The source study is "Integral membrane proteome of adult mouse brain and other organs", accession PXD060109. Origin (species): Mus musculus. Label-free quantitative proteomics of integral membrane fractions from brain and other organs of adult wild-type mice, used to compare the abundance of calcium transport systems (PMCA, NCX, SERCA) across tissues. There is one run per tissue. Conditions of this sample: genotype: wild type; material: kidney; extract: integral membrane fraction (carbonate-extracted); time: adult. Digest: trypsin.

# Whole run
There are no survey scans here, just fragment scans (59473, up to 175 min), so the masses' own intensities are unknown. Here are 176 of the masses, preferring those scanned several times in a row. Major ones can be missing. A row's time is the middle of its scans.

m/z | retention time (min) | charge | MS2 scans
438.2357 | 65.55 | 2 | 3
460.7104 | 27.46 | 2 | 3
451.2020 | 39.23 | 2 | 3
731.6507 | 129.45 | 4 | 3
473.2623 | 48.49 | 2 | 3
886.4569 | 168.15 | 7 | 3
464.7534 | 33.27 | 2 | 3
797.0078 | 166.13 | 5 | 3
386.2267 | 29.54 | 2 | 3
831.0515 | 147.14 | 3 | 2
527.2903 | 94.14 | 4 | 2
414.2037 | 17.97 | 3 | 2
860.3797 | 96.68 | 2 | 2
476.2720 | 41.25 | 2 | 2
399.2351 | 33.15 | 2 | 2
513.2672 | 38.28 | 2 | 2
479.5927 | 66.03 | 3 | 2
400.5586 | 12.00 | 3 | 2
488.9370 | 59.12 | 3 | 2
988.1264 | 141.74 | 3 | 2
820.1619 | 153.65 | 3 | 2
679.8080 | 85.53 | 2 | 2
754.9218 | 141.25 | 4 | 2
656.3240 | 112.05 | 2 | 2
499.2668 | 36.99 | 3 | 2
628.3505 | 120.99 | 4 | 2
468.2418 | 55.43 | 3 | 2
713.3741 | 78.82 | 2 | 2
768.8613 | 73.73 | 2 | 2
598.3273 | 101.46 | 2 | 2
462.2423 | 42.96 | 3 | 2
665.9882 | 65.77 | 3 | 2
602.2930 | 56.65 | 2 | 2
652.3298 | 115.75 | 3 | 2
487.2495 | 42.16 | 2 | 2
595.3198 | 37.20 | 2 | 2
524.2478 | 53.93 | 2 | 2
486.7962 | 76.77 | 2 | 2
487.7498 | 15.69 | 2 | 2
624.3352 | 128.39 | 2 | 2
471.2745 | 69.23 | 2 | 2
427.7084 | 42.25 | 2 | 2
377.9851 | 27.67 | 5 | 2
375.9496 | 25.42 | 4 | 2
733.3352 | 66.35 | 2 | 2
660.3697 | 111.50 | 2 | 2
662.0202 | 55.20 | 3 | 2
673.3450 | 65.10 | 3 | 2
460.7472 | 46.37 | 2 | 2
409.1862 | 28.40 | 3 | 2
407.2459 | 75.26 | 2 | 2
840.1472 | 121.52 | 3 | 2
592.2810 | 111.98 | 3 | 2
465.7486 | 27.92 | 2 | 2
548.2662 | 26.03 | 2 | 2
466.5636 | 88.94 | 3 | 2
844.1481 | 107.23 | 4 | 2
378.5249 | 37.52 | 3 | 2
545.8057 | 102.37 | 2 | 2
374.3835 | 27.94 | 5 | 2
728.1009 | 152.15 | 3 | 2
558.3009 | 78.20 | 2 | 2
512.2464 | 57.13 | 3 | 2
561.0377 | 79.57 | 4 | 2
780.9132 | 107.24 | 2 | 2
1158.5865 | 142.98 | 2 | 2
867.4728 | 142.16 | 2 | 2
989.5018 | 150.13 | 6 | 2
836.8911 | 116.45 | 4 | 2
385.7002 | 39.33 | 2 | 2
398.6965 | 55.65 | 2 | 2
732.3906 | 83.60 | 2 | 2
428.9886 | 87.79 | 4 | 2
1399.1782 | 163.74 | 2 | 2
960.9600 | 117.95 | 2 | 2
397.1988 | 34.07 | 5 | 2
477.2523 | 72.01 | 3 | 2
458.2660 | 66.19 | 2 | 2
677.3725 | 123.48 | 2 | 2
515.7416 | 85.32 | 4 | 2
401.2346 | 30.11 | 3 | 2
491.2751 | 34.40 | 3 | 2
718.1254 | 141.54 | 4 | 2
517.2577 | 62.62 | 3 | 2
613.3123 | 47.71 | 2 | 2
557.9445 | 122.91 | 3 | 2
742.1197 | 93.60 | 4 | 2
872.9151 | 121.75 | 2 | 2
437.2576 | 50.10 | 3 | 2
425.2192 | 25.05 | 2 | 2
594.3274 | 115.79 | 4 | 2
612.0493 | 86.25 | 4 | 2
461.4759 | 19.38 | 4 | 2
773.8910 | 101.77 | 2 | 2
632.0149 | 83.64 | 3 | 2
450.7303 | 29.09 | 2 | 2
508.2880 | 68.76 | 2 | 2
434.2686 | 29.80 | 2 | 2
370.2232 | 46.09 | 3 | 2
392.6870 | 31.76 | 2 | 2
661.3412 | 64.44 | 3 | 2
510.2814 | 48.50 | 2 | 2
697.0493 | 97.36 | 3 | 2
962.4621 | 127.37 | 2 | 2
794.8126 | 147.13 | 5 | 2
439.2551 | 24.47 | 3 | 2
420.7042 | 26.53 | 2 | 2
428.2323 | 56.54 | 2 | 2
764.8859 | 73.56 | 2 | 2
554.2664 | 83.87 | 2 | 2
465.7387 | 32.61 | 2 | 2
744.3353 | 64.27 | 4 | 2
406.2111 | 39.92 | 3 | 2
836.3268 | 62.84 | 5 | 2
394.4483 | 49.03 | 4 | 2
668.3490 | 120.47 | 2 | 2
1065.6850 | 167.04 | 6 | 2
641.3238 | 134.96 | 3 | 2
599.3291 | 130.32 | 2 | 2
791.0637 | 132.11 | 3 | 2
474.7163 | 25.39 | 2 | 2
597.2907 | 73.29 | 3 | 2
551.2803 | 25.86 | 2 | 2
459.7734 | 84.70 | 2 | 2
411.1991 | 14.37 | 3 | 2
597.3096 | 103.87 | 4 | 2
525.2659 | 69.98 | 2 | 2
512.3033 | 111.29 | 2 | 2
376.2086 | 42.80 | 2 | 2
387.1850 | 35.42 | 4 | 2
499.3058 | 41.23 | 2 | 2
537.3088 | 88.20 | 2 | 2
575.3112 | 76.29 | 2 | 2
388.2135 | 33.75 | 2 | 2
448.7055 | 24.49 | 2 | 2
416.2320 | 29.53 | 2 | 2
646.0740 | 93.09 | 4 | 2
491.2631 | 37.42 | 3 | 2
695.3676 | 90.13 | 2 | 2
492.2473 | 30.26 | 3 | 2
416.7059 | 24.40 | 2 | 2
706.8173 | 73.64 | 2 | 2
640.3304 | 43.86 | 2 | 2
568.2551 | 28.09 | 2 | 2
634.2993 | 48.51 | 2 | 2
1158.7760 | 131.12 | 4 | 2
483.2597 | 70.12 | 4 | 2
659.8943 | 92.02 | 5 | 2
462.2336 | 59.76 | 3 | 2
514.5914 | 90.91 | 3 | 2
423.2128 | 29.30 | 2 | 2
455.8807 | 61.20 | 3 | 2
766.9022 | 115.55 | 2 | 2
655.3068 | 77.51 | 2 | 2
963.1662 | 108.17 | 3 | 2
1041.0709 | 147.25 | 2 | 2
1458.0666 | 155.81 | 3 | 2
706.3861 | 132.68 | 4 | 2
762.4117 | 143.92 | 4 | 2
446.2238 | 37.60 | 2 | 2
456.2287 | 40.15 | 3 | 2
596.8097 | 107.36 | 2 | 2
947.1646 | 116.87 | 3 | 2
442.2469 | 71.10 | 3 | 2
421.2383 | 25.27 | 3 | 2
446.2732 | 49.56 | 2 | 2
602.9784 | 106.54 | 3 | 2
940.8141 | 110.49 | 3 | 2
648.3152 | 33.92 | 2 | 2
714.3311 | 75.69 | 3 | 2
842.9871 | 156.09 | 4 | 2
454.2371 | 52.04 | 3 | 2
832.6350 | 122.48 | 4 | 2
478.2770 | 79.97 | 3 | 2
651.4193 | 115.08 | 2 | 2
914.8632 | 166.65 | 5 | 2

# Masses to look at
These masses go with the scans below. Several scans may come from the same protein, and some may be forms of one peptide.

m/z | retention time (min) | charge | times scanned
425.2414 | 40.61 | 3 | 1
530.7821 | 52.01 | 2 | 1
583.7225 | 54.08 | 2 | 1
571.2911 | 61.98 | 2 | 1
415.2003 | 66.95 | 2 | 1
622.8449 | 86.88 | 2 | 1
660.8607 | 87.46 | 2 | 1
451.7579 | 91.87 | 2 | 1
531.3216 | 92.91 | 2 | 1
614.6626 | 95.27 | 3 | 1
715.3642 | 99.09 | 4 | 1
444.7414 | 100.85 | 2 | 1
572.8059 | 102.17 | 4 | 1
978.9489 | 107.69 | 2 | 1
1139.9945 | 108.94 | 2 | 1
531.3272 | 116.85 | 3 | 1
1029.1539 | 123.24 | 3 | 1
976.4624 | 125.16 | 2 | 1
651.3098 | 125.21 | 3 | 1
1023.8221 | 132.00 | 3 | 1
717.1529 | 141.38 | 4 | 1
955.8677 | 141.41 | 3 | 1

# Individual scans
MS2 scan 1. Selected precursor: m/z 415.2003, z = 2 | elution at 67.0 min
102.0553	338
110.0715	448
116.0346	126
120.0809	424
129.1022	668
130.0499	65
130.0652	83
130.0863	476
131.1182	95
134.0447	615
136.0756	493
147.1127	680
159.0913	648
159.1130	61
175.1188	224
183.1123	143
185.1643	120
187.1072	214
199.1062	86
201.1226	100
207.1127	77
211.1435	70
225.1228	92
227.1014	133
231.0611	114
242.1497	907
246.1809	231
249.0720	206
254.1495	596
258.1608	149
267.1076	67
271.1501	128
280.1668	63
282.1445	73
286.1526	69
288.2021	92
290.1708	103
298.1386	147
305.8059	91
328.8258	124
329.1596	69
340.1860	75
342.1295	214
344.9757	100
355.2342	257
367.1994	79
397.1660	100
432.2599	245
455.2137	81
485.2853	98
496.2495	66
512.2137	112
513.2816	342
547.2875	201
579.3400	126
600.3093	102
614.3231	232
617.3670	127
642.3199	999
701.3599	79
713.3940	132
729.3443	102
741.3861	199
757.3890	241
Assignments:
imm. E 102.0553
y1-H2O 116.0346
y1 134.0447
b2-NH3 225.1228
y2-H2O 231.0611
b2 242.1497
y2 249.0720
b3 355.2342
Sequences that fit:
1. IQLPEDD, 85%
2. something else, 15%

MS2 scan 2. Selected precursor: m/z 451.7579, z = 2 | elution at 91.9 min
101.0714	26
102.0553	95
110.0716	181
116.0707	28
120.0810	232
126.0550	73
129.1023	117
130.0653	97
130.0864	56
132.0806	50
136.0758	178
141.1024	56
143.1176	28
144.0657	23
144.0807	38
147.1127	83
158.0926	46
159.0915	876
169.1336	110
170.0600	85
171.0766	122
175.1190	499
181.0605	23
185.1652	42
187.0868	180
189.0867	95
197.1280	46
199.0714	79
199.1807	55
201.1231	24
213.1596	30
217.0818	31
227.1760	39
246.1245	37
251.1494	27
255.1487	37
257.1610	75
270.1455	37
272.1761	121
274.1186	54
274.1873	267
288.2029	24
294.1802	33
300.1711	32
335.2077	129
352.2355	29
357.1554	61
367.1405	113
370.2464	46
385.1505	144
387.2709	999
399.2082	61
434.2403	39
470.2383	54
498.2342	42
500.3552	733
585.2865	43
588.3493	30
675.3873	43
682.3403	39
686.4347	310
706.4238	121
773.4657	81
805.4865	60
Assignments:
a1 102.0553
y1-NH3 158.0926
imm. W 159.0915
y1 175.1190
int(LV-CO) 185.1652
a2 189.0867
b2-H2O 199.0714
int(IL-CO) 199.1807
int(LV) 213.1596
b2 217.0818
int(IL) 227.1760
int(SW-CO) 246.1245
y2-NH3 257.1610
int(WI-CO) 272.1761
int(SW) 274.1186
y2 274.1873
int(WI) 300.1711
y5-NH3^2 335.2077
y3-NH3 370.2464
b3-H2O 385.1505
y3 387.2709
b4-H2O 498.2342
y4 500.3552
y5 686.4347
y6 773.4657
Sequences that fit:
1. ESWILVR, 99%

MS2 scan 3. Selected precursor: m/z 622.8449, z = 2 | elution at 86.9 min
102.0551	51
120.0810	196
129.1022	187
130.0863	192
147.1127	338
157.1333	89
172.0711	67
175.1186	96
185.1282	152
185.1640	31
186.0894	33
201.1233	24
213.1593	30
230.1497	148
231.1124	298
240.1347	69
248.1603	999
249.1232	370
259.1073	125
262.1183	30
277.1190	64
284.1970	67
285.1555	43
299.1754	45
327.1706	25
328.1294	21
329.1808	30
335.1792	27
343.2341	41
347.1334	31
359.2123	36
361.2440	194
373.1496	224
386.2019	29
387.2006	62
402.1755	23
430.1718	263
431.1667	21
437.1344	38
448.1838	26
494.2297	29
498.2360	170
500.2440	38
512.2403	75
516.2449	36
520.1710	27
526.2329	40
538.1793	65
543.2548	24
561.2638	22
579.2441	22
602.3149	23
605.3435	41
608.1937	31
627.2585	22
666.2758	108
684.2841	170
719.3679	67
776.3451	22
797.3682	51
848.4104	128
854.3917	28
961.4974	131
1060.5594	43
Assignments:
imm. E 102.0551
a2 157.1333
y1 175.1186
b2 185.1282
b3 284.1970
y6 719.3679
y7 848.4104
y8 961.4974
y9 1060.5594
Sequences that fit:
1. ALVLETLNESR, 90%

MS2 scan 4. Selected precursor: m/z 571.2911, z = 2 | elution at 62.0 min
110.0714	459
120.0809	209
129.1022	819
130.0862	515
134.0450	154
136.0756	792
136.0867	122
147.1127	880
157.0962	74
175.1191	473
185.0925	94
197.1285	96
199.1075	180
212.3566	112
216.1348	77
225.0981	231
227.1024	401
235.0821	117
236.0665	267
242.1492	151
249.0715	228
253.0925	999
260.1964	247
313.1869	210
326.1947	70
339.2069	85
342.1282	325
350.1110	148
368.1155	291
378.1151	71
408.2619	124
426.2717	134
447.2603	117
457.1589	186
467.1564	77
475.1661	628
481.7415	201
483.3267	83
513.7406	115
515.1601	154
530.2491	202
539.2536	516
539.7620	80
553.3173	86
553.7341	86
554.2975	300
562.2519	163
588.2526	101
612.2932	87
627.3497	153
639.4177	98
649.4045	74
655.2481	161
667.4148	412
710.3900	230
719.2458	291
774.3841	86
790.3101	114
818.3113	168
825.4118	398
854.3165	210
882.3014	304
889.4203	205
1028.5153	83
Relative to scan 1, this peptide measures about 312.18 Da heavier. The peaks in common include that scan's y1 and y2. Moved by the same mass: that scan's b3 to 667.4148 (b6 here).
Assignments:
y1 134.0450
a2 157.0962
b2 185.0925
y2 249.0715
b3 313.1869
y3 378.1151
b4-H2O 408.2619
b4 426.2717
b8^2 447.2603
y4-H2O 457.1589
y4 475.1661
y5 588.2526
a6 639.4177
b6-H2O 649.4045
b6 667.4148
Sequences that fit:
1. PSKIQLPEDD, 99%

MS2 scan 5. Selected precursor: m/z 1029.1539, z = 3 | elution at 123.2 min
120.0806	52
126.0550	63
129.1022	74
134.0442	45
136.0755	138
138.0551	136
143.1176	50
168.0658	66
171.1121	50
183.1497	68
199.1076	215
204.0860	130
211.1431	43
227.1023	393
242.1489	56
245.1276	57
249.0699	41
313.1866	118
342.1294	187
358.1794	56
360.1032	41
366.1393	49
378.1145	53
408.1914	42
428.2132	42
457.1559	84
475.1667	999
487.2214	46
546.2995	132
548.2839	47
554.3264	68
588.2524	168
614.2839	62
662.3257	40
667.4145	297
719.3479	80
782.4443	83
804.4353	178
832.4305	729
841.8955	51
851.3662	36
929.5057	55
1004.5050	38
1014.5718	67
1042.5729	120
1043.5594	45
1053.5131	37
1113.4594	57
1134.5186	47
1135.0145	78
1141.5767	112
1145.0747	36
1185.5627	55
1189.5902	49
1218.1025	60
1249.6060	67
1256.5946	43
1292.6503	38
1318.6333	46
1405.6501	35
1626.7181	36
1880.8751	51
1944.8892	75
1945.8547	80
Relative to scan 4, the neutral mass is about 1943.87 Da heavier. Shared peaks include scan 4's y1, y2, y3, y4 and y5.
Assignments:
imm. F 120.0806
y1 134.0442
imm. Y 136.0755
int(GL-CO) 143.1176
int(GL) 171.1121
int(LP-CO) 183.1497
int(PE-CO) 199.1076
int(LP) 211.1431
int(PE) 227.1023
int(IQ) 242.1489
y2 249.0699
int(PSK) 313.1866
int(PED) 342.1294
int(PIM[+15.9949]) 358.1794
y3-H2O 360.1032
y3 378.1145
int(DPSK) 428.2132
y4-H2O 457.1559
y4 475.1667
int(PIM[+15.9949]E) 487.2214
b4 548.2839
int(PSKIQ) 554.3264
y5 588.2524
b5 662.3257
int(PSKIQL) 667.4145
b6 719.3479
a7 804.4353
b7 832.4305
b14^2 841.8955
a9 1014.5718
b9 1042.5729
y10 1141.5767
b20^2 1185.5627
b10 1189.5902
b21^2 1249.6060
y11 1256.5946
b11 1318.6333
b16-CH4SO 1880.8751
b16 1944.8892
Sequences that fit:
1. YREVNGLPIM[+15.9949]ESNYFDPSKIQLPEDD, 99%

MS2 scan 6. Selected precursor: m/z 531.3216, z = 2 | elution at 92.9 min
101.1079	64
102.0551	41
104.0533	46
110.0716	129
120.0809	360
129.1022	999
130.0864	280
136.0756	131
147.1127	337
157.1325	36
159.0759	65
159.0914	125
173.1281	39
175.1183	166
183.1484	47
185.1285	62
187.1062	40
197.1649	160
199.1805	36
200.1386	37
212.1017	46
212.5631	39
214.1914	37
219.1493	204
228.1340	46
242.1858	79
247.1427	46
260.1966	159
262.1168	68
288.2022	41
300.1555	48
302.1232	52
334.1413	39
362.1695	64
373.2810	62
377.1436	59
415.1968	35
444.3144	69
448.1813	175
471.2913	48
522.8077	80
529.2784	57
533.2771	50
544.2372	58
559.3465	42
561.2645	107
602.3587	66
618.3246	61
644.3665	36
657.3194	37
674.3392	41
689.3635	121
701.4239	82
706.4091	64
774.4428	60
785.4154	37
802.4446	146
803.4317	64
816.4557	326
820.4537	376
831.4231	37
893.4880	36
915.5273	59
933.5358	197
Assignments:
a1 101.1079
imm. F 120.0809
y1-H2O 129.1022
y1-NH3 130.0864
y1 147.1127
a2 214.1914
b2 242.1858
y2 260.1966
int(DAL) 300.1555
int(FDA) 334.1413
y3 373.2810
int(NFD) 377.1436
y4 444.3144
int(NFDA) 448.1813
p-NH3^2 522.8077
y5 559.3465
b5 618.3246
b6 689.3635
y6 706.4091
b7-NH3 785.4154
b7 802.4446
y7-NH3 803.4317
y7 820.4537
b8 915.5273
y8 933.5358
Sequences that fit:
1. KINFDALLK, 99%

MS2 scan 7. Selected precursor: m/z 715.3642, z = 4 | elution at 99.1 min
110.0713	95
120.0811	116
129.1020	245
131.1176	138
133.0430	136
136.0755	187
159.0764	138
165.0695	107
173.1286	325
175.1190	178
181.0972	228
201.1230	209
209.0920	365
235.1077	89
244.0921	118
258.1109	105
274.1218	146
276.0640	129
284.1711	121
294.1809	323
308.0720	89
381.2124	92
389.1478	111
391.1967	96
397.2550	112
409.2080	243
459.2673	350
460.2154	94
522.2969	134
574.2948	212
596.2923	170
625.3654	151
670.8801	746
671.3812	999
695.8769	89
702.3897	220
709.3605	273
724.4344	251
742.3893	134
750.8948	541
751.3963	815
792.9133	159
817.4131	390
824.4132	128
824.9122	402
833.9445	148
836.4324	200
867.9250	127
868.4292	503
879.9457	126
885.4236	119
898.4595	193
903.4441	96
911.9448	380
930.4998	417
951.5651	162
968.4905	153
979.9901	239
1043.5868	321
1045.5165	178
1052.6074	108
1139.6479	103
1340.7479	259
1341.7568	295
Assignments:
imm. H 110.0713
imm. F 120.0811
y1-H2O 129.1020
imm. C(cam) 133.0430
b2 274.1218
y2 284.1711
b3 389.1478
y3 397.2550
y5 625.3654
y6 724.4344
y9 951.5651
y10 1052.6074
y11 1139.6479
Sequences that fit:
1. IC[+57.0215]DFSNASKPQTIQESTGGIVEVLHK, 90%

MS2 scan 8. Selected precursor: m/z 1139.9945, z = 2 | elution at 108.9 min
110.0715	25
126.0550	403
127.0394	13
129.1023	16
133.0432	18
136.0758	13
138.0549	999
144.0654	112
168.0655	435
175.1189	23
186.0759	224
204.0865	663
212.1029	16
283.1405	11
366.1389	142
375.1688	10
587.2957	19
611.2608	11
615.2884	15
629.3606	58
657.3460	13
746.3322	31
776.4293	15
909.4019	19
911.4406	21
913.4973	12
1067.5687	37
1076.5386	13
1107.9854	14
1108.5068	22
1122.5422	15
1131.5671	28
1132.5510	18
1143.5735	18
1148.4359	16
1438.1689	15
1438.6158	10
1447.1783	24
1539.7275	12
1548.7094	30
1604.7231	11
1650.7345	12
Assignments:
imm. H 110.0715
imm. Y 136.0758
y1 175.1189
b2 212.1029
b5 611.2608
y10-NH3^2 615.2884
y5-CH4SO 657.3460
y9-CH4SO 1067.5687
y9 1131.5671
b10 1148.4359
y14-H2O 1650.7345
Sequences that fit:
1. NPDFHGYDSDPVVDVWNM[+15.9949]R, 60%
2. something else, 40%

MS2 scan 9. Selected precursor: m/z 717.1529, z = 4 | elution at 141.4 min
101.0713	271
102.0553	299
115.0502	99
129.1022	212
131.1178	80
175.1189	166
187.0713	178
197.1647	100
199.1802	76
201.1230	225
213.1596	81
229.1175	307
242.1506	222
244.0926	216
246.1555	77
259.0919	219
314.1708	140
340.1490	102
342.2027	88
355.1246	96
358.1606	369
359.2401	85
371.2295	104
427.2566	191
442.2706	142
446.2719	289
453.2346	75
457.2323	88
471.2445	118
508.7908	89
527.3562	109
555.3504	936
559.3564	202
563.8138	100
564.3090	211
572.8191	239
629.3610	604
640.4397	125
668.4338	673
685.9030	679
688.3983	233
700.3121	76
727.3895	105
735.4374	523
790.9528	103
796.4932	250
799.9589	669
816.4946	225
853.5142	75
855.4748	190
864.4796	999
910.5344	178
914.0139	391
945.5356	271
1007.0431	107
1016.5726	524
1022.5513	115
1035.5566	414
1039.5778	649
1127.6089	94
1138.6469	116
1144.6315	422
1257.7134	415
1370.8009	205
Assignments:
imm. Q 101.0713
imm. E 102.0553
int(GG) 115.0502
y1 175.1189
int(GE) 187.0713
int(LS) 201.1230
int(VI) 213.1596
int(EV) 229.1175
int(LQ) 242.1506
int(GGE) 244.0926
y2 246.1555
int(EE) 259.0919
int(LEA) 314.1708
int(EVE-H2O) 340.1490
int(EVI) 342.2027
int(EVE) 358.1606
y3 359.2401
b3 371.2295
b8^2 427.2566
b4 442.2706
y4 446.2719
int(VEEV) 457.2323
int(EEVI) 471.2445
y9^2 508.7908
a5 527.3562
b5 555.3504
y5 559.3564
y10-H2O^2 563.8138
y10-NH3^2 564.3090
y10^2 572.8191
y11^2 629.3610
a6 640.4397
b6 668.4338
y12^2 685.9030
y6 688.3983
y13^2 735.4374
y14-H2O^2 790.9528
b7 796.4932
y14^2 799.9589
y7 816.4946
b8 853.5142
y15-H2O^2 855.4748
y15^2 864.4796
b9 910.5344
y16^2 914.0139
y8 945.5356
y18^2 1007.0431
y9 1016.5726
b10-NH3 1022.5513
y19^2 1035.5566
b10 1039.5778
y10-NH3 1127.6089
b11 1138.6469
y10 1144.6315
y11 1257.7134
y12 1370.8009
Sequences that fit:
1. KLEALLQGGEVEEVILQAEKELSLAR, 99%

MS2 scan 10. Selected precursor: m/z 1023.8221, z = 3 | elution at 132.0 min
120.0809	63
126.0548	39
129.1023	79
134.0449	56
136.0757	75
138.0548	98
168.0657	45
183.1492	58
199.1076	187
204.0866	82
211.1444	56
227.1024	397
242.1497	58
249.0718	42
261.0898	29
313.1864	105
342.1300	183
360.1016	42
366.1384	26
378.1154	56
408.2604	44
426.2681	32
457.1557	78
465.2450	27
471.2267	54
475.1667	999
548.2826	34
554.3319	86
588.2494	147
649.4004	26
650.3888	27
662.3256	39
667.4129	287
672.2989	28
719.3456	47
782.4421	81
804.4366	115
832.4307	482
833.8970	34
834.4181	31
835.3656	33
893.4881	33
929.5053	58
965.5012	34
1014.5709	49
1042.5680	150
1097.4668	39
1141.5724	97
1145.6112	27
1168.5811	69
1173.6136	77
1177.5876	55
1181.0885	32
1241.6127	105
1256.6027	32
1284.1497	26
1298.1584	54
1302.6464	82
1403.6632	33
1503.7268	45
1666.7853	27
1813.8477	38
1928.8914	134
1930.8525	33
Relative to scan 5, this peptide measures about 16.00 Da lighter. Shared peaks include scan 5's b9, y1, y2, y3, y4, y5, y10 and y11. Shifted by that mass, divided by the ion's charge: that scan's b10 to 1173.6136, b11 to 1302.6464, b14^2 to 833.8970, b16 to 1928.8914, b20^2 to 1177.5876.
Assignments:
imm. F 120.0809
y1 134.0449
imm. Y 136.0757
int(LP-CO) 183.1492
int(PE-CO) 199.1076
int(LP) 211.1444
int(PE) 227.1024
int(IQ) 242.1497
y2 249.0718
int(ME) 261.0898
int(PSK) 313.1864
int(PED) 342.1300
y3-H2O 360.1016
y3 378.1154
int(PSKI) 426.2681
y4-H2O 457.1557
b8^2 465.2450
int(PIME) 471.2267
y4 475.1667
b4 548.2826
int(PSKIQ) 554.3319
y5 588.2494
b5 662.3256
int(PSKIQL) 667.4129
int(PIMESN) 672.2989
b6 719.3456
a7 804.4366
b7 832.4307
b14^2 833.8970
a9 1014.5709
b9 1042.5680
y10 1141.5724
a10 1145.6112
b20-H2O^2 1168.5811
b10 1173.6136
b20^2 1177.5876
b21^2 1241.6127
y11 1256.6027
b22^2 1298.1584
b11 1302.6464
y12 1403.6632
b13 1503.7268
b14 1666.7853
b15 1813.8477
b16 1928.8914
Sequences that fit:
1. YREVNGLPIMESNYFDPSKIQLPEDD, 99%

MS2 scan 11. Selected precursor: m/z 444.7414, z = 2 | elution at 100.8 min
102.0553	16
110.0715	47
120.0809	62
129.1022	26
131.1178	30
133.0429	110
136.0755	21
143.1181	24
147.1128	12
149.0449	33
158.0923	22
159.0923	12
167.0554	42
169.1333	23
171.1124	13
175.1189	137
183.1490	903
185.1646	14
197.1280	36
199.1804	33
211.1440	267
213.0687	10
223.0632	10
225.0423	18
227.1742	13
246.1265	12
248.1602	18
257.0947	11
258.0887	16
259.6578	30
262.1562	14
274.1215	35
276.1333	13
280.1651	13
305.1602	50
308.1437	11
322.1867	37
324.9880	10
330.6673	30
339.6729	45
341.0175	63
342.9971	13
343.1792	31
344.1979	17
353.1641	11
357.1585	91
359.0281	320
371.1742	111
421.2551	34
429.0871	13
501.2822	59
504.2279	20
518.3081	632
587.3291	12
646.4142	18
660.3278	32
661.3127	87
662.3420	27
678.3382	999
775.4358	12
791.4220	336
Assignments:
imm. F 120.0809
imm. C(cam) 133.0429
y1-NH3 158.0923
int(VP-CO) 169.1333
y1 175.1189
a2 183.1490
int(VP) 197.1280
b2 211.1440
int(PC[+57.0215]) 258.0887
y4^2 259.6578
y2-NH3 305.1602
y2 322.1867
y5^2 339.6729
a3 343.1792
int(VPF) 344.1979
b3-H2O 353.1641
int(PC[+57.0215]V) 357.1585
b3 371.1742
y4-NH3 501.2822
int(C[+57.0215]VPF) 504.2279
y4 518.3081
y5-NH3 661.3127
y5 678.3382
Sequences that fit:
1. LPC[+57.0215]VPFR, 45%
2. LPC[+57.0215]PVFR, 40%
3. PLC[+57.0215]VPFR, 10%
The order of two neighbouring residues is in doubt.

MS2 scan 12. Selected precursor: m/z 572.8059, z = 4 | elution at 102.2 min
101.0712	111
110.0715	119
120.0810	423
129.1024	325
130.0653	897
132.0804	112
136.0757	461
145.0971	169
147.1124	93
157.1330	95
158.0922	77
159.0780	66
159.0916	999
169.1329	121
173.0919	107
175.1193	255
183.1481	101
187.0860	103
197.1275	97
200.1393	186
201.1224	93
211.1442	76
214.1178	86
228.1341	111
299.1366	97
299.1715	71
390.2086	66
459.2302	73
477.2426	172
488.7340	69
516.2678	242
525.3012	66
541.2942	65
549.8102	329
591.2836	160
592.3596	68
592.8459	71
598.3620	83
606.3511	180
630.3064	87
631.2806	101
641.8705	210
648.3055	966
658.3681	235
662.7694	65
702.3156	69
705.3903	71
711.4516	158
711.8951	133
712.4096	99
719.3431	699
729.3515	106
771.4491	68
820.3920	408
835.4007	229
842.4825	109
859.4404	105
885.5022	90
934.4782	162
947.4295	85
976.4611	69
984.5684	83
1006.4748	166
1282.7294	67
Assignments: none made
Sequences that fit: unassigned

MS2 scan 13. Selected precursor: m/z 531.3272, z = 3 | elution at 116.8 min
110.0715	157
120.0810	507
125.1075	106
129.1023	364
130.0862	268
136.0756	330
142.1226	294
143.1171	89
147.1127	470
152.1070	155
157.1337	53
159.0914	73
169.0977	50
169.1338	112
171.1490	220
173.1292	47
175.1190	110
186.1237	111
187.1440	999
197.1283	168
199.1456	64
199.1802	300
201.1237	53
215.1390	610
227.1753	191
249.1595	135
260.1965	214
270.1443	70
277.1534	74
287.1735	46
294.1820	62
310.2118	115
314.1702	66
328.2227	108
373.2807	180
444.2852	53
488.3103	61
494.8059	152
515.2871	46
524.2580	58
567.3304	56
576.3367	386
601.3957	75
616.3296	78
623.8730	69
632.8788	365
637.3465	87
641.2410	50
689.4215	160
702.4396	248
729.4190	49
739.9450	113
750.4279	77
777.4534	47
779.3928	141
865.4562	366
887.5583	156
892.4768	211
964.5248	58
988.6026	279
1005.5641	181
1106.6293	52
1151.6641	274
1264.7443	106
Assignments:
y1-H2O 129.1023
y1-NH3 130.0862
imm. Y 136.0756
y1 147.1127
y3^2 187.1440
b2-H2O 197.1283
int(IL-CO) 199.1802
b2 215.1390
int(IL) 227.1753
int(LY-CO) 249.1595
y2 260.1965
int(LY) 277.1534
int(TK[+57.0215]) 287.1735
b3-H2O 310.2118
b3 328.2227
y3 373.2807
y7^2 444.2852
y4 488.3103
y8^2 494.8059
y9-H2O^2 567.3304
y9^2 576.3367
y5 601.3957
y10-H2O^2 623.8730
y10^2 632.8788
y11^2 689.4215
y6 702.4396
y12^2 739.9450
y7 887.5583
y8 988.6026
y9 1151.6641
y10 1264.7443
Sequences that fit:
1. LTILYTK[+57.0215]TLDILK, 90%

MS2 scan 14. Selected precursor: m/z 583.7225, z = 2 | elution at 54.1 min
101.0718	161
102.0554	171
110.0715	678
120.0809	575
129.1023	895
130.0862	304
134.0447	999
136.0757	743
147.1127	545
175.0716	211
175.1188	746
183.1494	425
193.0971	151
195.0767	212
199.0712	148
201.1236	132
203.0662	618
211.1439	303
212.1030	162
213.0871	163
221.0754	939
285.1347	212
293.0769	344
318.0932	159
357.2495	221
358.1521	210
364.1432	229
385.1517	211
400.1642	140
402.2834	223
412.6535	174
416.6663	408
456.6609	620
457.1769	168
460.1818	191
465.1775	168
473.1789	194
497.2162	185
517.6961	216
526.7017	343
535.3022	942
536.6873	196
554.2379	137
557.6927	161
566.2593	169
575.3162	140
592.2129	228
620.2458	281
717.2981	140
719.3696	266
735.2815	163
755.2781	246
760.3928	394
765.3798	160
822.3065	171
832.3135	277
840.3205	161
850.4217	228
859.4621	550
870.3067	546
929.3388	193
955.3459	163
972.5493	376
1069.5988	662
Assignments:
imm. H 110.0715
imm. F 120.0809
y1 134.0447
imm. Y 136.0757
b2-NH3 195.0767
y2-H2O 203.0662
b2 212.1030
y2 221.0754
y3-H2O 318.0932
int(HGY) 358.1521
int(DFH) 400.1642
b4-NH3 457.1769
b8-NH3^2 465.1775
int(HGYD) 473.1789
int(PDFH) 497.2162
y9-H2O^2 517.6961
y9^2 526.7017
int(PDFHG) 554.2379
int(PDFHGY) 717.2981
y7-H2O 822.3065
y7 840.3205
b8-NH3 929.3388
y8 955.3459
Sequences that fit:
1. NPDFHGYDSD, 99%

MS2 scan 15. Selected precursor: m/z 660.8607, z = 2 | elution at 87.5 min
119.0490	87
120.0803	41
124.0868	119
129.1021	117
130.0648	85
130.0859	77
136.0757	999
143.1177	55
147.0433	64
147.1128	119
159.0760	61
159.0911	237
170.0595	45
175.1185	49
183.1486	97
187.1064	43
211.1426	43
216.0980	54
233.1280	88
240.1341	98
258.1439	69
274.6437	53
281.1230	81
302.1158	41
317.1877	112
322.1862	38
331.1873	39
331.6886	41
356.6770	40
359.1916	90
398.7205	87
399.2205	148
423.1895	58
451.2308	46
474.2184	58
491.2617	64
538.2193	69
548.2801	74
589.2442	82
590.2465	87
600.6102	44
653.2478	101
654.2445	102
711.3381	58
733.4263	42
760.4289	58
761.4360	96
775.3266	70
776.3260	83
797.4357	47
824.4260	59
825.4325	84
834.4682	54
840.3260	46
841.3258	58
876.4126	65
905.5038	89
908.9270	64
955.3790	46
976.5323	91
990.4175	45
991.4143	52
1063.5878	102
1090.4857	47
Assignments:
y1-H2O 129.1021
y1-NH3 130.0859
y1 147.1128
b2 159.0760
imm. W 159.0911
b3-H2O 240.1341
b3 258.1439
y6 733.4263
y7 834.4682
y8 905.5038
y9 976.5323
y10 1063.5878
Sequences that fit:
1. ASVSAATSTWLVK, 99%

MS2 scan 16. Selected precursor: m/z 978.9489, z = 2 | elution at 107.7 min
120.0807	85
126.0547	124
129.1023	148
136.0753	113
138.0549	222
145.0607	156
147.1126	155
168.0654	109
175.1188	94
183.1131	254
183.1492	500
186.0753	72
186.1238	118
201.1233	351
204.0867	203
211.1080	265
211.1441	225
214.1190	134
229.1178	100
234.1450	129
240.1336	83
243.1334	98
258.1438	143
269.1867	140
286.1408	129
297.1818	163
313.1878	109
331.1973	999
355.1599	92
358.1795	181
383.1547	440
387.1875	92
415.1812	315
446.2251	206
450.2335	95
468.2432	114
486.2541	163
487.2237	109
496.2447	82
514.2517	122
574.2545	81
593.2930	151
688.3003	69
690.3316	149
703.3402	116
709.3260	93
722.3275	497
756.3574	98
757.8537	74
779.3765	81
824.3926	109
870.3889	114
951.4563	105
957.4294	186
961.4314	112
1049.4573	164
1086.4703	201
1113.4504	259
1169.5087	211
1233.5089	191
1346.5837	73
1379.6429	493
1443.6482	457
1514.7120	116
Assignments:
imm. F 120.0807
y1-H2O 129.1023
imm. Y 136.0753
y1 147.1126
int(LP-CO) 183.1492
a2 201.1233
b2-H2O 211.1080
int(LP) 211.1441
b2 229.1178
y2 234.1450
int(N[+0.9840]GL) 286.1408
y3-H2O 313.1878
y3 331.1973
int(PIM[+15.9949]) 358.1795
b4-H2O 383.1547
y4 446.2251
a5 486.2541
int(PIM[+15.9949]E) 487.2237
b5-H2O 496.2447
b5 514.2517
int(PIM[+15.9949]ES) 574.2545
y5 593.2930
int(PIM[+15.9949]ESN) 688.3003
y12-CH4SO^2 690.3316
y12^2 722.3275
y6 756.3574
y7 870.3889
y8 957.4294
y9 1086.4703
y10-CH4SO 1169.5087
y10 1233.5089
y11 1346.5837
y12-CH4SO 1379.6429
y12 1443.6482
Sequences that fit:
1. EVN[+0.9840]GLPIM[+15.9949]ESNYFDPSK, 98%

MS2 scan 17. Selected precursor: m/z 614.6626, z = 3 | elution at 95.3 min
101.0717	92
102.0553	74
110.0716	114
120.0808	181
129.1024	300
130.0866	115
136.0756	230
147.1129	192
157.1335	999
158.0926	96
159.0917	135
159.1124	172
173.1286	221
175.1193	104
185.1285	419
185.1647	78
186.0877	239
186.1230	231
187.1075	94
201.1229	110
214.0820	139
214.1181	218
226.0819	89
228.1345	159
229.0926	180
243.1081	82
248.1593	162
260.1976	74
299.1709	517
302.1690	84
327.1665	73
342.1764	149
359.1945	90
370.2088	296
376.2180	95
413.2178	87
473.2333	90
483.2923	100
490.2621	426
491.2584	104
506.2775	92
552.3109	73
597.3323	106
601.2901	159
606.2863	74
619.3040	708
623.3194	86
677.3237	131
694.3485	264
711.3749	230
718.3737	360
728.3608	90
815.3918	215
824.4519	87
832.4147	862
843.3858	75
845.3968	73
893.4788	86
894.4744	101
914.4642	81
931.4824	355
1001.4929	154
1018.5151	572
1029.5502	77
Assignments:
imm. Q 101.0717
imm. E 102.0553
y1-H2O 129.1024
y1-NH3 130.0866
y1 147.1129
a2 157.1335
int(NA-CO) 158.0926
int(SV-CO) 159.1124
int(LS-CO) 173.1286
b2 185.1285
int(NA) 186.0877
int(VN-CO) 186.1230
int(SV) 187.1075
int(LS) 201.1229
int(VN) 214.1181
int(LN) 228.1345
int(NN) 229.0926
int(NQ) 243.1081
y2 248.1593
b3 299.1709
int(LNN) 342.1764
y3-NH3 359.1945
b4 370.2088
y3 376.2180
y4-NH3 473.2333
b5 483.2923
y4 490.2621
b6 597.3323
y5-H2O 601.2901
y5 619.3040
y11^2 623.3194
b7-NH3 694.3485
b7 711.3749
y6 718.3737
y7-NH3 815.3918
b8 824.4519
y7 832.4147
b9-H2O 893.4788
b9-NH3 894.4744
y8-NH3 914.4642
y8 931.4824
y9-NH3 1001.4929
y9 1018.5151
Sequences that fit:
1. ALNALNNLSVNVENQTK, 99%

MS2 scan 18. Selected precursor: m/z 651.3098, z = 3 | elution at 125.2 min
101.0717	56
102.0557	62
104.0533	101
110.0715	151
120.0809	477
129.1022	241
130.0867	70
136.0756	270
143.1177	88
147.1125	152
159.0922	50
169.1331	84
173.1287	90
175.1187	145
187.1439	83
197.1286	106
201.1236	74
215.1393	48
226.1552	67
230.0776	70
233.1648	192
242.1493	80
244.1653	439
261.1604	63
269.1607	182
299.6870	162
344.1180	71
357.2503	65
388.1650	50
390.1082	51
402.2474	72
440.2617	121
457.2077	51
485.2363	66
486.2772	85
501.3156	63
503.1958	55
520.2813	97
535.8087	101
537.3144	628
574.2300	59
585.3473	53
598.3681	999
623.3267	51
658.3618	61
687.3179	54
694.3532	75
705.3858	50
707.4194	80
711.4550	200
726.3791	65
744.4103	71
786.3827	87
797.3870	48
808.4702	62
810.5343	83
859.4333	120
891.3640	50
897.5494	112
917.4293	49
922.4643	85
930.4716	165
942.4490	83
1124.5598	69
Assignments:
imm. E 102.0557
imm. M 104.0533
imm. F 120.0809
y1-H2O 129.1022
y1-NH3 130.0867
y1 147.1125
y2-H2O 226.1552
a2 233.1648
y2 244.1653
b2 261.1604
y3 357.2503
int(C[+57.0215]NL) 388.1650
int(DC[+57.0215]N) 390.1082
int(DC[+57.0215]NL) 503.1958
y6 744.4103
y7 859.4333
b8-H2O 891.3640
y8 930.4716
Sequences that fit:
1. FLDGDEMTLADC[+57.0215]NLLPK, 90%

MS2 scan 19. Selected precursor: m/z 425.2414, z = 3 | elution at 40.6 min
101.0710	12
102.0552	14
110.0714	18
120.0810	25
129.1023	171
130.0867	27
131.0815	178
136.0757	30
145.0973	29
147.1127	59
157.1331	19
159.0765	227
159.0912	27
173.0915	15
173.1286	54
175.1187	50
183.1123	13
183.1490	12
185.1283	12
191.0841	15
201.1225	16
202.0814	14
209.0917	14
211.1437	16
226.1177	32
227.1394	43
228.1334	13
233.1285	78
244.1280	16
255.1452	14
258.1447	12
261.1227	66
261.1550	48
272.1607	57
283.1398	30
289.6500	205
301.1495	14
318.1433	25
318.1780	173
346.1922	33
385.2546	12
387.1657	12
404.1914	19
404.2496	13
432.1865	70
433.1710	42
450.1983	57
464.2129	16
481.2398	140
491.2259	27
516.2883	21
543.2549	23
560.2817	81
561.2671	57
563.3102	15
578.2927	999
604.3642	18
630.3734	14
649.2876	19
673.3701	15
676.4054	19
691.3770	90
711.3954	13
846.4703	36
Assignments:
imm. Q 101.0710
imm. E 102.0552
y1-H2O 129.1023
y1-NH3 130.0867
y1 147.1127
b2 228.1334
y2-H2O 258.1447
y3 404.2496
y5 604.3642
y7 846.4703
Sequences that fit:
1. INSLNQSIKEK, 90%

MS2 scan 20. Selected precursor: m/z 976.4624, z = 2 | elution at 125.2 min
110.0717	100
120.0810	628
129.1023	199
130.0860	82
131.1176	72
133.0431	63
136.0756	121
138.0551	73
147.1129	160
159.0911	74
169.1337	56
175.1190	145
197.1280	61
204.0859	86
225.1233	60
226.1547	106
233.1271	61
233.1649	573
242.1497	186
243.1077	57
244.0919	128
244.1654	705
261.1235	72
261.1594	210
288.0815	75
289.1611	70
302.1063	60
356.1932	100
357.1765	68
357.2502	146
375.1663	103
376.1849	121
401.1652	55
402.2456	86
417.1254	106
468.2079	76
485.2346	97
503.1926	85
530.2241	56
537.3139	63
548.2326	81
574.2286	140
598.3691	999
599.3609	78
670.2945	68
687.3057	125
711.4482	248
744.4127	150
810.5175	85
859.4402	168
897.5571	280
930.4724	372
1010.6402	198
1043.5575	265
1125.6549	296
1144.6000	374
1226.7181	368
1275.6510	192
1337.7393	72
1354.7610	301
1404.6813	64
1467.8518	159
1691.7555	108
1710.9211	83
Same neutral mass as scan 18, in a different charge state and at about the same time. Shared peaks include scan 18's b2, y1, y2, y3, y6, y7 and y8.
Assignments:
imm. F 120.0810
y1-H2O 129.1023
y1-NH3 130.0860
imm. C(cam) 133.0431
y1 147.1129
y2-H2O 226.1547
a2 233.1649
y2 244.1654
b2 261.1594
int(DGD) 288.0815
y3 357.2502
b3 376.1849
int(LDGD) 401.1652
int(DGDE) 417.1254
int(DC[+57.0215]NL) 503.1926
b5-H2O 530.2241
b5 548.2326
y6 744.4127
y7 859.4402
y8 930.4724
y9 1043.5575
y10 1144.6000
y11 1275.6510
y12 1404.6813
y15 1691.7555
Sequences that fit:
1. FLDGDEMTLADC[+57.0215]NLLPK, 99%

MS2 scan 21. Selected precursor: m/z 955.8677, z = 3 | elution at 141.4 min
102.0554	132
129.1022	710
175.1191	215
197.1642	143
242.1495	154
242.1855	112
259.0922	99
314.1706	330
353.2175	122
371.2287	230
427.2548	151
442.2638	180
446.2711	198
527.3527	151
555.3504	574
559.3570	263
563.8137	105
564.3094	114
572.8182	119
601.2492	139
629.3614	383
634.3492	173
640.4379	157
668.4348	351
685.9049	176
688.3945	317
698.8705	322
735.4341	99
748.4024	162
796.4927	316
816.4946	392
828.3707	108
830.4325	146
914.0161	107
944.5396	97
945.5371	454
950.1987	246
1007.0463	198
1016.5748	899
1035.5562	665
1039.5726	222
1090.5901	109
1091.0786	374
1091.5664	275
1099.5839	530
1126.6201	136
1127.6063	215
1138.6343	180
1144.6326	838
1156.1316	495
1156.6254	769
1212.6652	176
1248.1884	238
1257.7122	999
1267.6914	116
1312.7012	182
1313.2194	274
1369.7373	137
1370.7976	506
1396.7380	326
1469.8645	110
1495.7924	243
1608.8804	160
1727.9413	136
The same neutral mass as scan 9, at another charge and at about the same time. Recurring here: that scan's y11, y11^2, y12, y12^2, y13^2, y16^2, y18^2 and y19^2.
Assignments:
imm. E 102.0554
y1 175.1191
int(LQ) 242.1495
b2 242.1855
int(EE) 259.0922
int(LEA) 314.1706
b3-H2O 353.2175
b3 371.2287
b8^2 427.2548
b4 442.2638
y4 446.2711
a5 527.3527
b5 555.3504
y5 559.3570
y10-H2O^2 563.8137
y10-NH3^2 564.3094
y10^2 572.8182
y11^2 629.3614
b12^2 634.3492
a6 640.4379
b6 668.4348
y12^2 685.9049
y6 688.3945
b13^2 698.8705
y13^2 735.4341
b14^2 748.4024
b7 796.4927
y7 816.4946
y16^2 914.0161
y8 945.5371
p-NH3^3 950.1987
y18^2 1007.0463
y9 1016.5748
y19^2 1035.5562
b10 1039.5726
y20-H2O^2 1090.5901
y20-NH3^2 1091.0786
y20^2 1099.5839
y10-H2O 1126.6201
y10-NH3 1127.6063
b11 1138.6343
y10 1144.6326
y21^2 1156.1316
y21^2 isotope 1156.6254
y22^2 1212.6652
y23^2 1248.1884
y11 1257.7122
b12 1267.6914
y24^2 1312.7012
y12 1370.7976
b13 1396.7380
y13 1469.8645
b14 1495.7924
b15 1608.8804
y15 1727.9413
Sequences that fit:
1. KLEALLQGGEVEEVILQAEKELSLAR, 99%

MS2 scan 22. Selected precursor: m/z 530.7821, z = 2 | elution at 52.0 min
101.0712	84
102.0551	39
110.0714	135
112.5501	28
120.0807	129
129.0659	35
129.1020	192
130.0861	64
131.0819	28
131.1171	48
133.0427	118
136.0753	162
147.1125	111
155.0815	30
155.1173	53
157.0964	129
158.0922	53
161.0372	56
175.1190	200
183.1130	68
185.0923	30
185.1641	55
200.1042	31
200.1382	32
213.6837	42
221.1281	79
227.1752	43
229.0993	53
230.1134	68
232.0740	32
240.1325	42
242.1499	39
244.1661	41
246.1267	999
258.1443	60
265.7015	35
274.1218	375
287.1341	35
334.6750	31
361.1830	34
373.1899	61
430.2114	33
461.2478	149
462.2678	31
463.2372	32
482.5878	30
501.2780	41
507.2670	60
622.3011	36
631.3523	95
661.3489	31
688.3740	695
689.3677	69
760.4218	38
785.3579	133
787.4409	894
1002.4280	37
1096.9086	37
Assignments:
int(AG-CO) 101.0712
int(AG) 129.0659
int(VG-CO) 129.1020
a1 133.0427
int(VG) 157.0964
y1-NH3 158.0922
y1 175.1190
int(GAT) 230.1134
a2 246.1267
b2 274.1218
int(GGAT) 287.1341
b3 373.1899
b4 430.2114
y5 461.2478
y7 631.3523
y8 688.3740
y9 787.4409
Sequences that fit:
1. C[+57.0215]IVGVAGGATR, 99%

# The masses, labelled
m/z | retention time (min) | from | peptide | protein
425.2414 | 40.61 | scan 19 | INSLNQSIKEK | Armc10
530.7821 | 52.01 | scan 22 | C[+57.0215]IVGVAGGATR | Rusf1
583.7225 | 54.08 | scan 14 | NPDFHGYDSD | Ndufb11
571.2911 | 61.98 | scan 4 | PSKIQLPEDD | Ndufb11
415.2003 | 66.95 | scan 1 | IQLPEDD | Ndufb11
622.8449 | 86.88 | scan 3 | ALVLETLNESR | Rusf1
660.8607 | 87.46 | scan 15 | ASVSAATSTWLVK | Rusf1
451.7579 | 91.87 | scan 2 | ESWILVR | Rusf1
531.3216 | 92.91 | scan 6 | KINFDALLK | Tmbim6
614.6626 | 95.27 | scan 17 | ALNALNNLSVNVENQTK | Armc10
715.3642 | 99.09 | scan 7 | IC[+57.0215]DFSNASKPQTIQESTGGIVEVLHK | Hsd17b4
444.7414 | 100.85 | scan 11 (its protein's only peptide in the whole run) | LPC[+57.0215]VPFR (only a guess) | Uncharacterized protein (Q3TMR5), if the peptide is right (rests on one peptide)
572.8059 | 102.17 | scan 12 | no label | -
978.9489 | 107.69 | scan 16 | EVN[+0.9840]GLPIM[+15.9949]ESNYFDPSK | Ndufb11
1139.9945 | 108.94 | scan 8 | NPDFHGYDSDPVVDVWNM[+15.9949]R (uncertain) | Ndufb11, if the peptide is right
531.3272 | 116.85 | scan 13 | LTILYTK[+57.0215]TLDILK | Ndufa5
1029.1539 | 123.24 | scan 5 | YREVNGLPIM[+15.9949]ESNYFDPSKIQLPEDD | Ndufb11
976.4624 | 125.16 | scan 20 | FLDGDEMTLADC[+57.0215]NLLPK | Clic4
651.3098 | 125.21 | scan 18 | FLDGDEMTLADC[+57.0215]NLLPK | Clic4
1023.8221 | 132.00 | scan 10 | YREVNGLPIMESNYFDPSKIQLPEDD | Ndufb11
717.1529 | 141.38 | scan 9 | KLEALLQGGEVEEVILQAEKELSLAR | Ndufa5
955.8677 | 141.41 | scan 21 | KLEALLQGGEVEEVILQAEKELSLAR | Ndufa5

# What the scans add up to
- Scans 1, 4, 5, 10, 14 and 16: 5 peptides of NADH dehydrogenase [ubiquinone] 1 beta subcomplex subunit 11, mitochondrial (Ndufb11, O09111). These scans cover residues 68-77 and 126-151 of its 151 residues. Scan 8 may belong here too.
- Scans 2, 3, 15 and 22: 4 peptides of RUS family member 1 (Rusf1, Q91W34). These scans cover residues 124-136, 199-209, 279-289 and 413-419 of its 466 residues.
- Scans 9, 13 and 21: 2 peptides of NADH dehydrogenase [ubiquinone] 1 alpha subcomplex subunit 5 (Ndufa5, Q9CPP6). These scans cover residues 24-36 and 67-92 of its 116 residues.
- Scans 17 and 19: 2 peptides of Armadillo repeat-containing protein 10 (Armc10, Q9D0L7). These scans cover residues 110-137 of its 306 residues.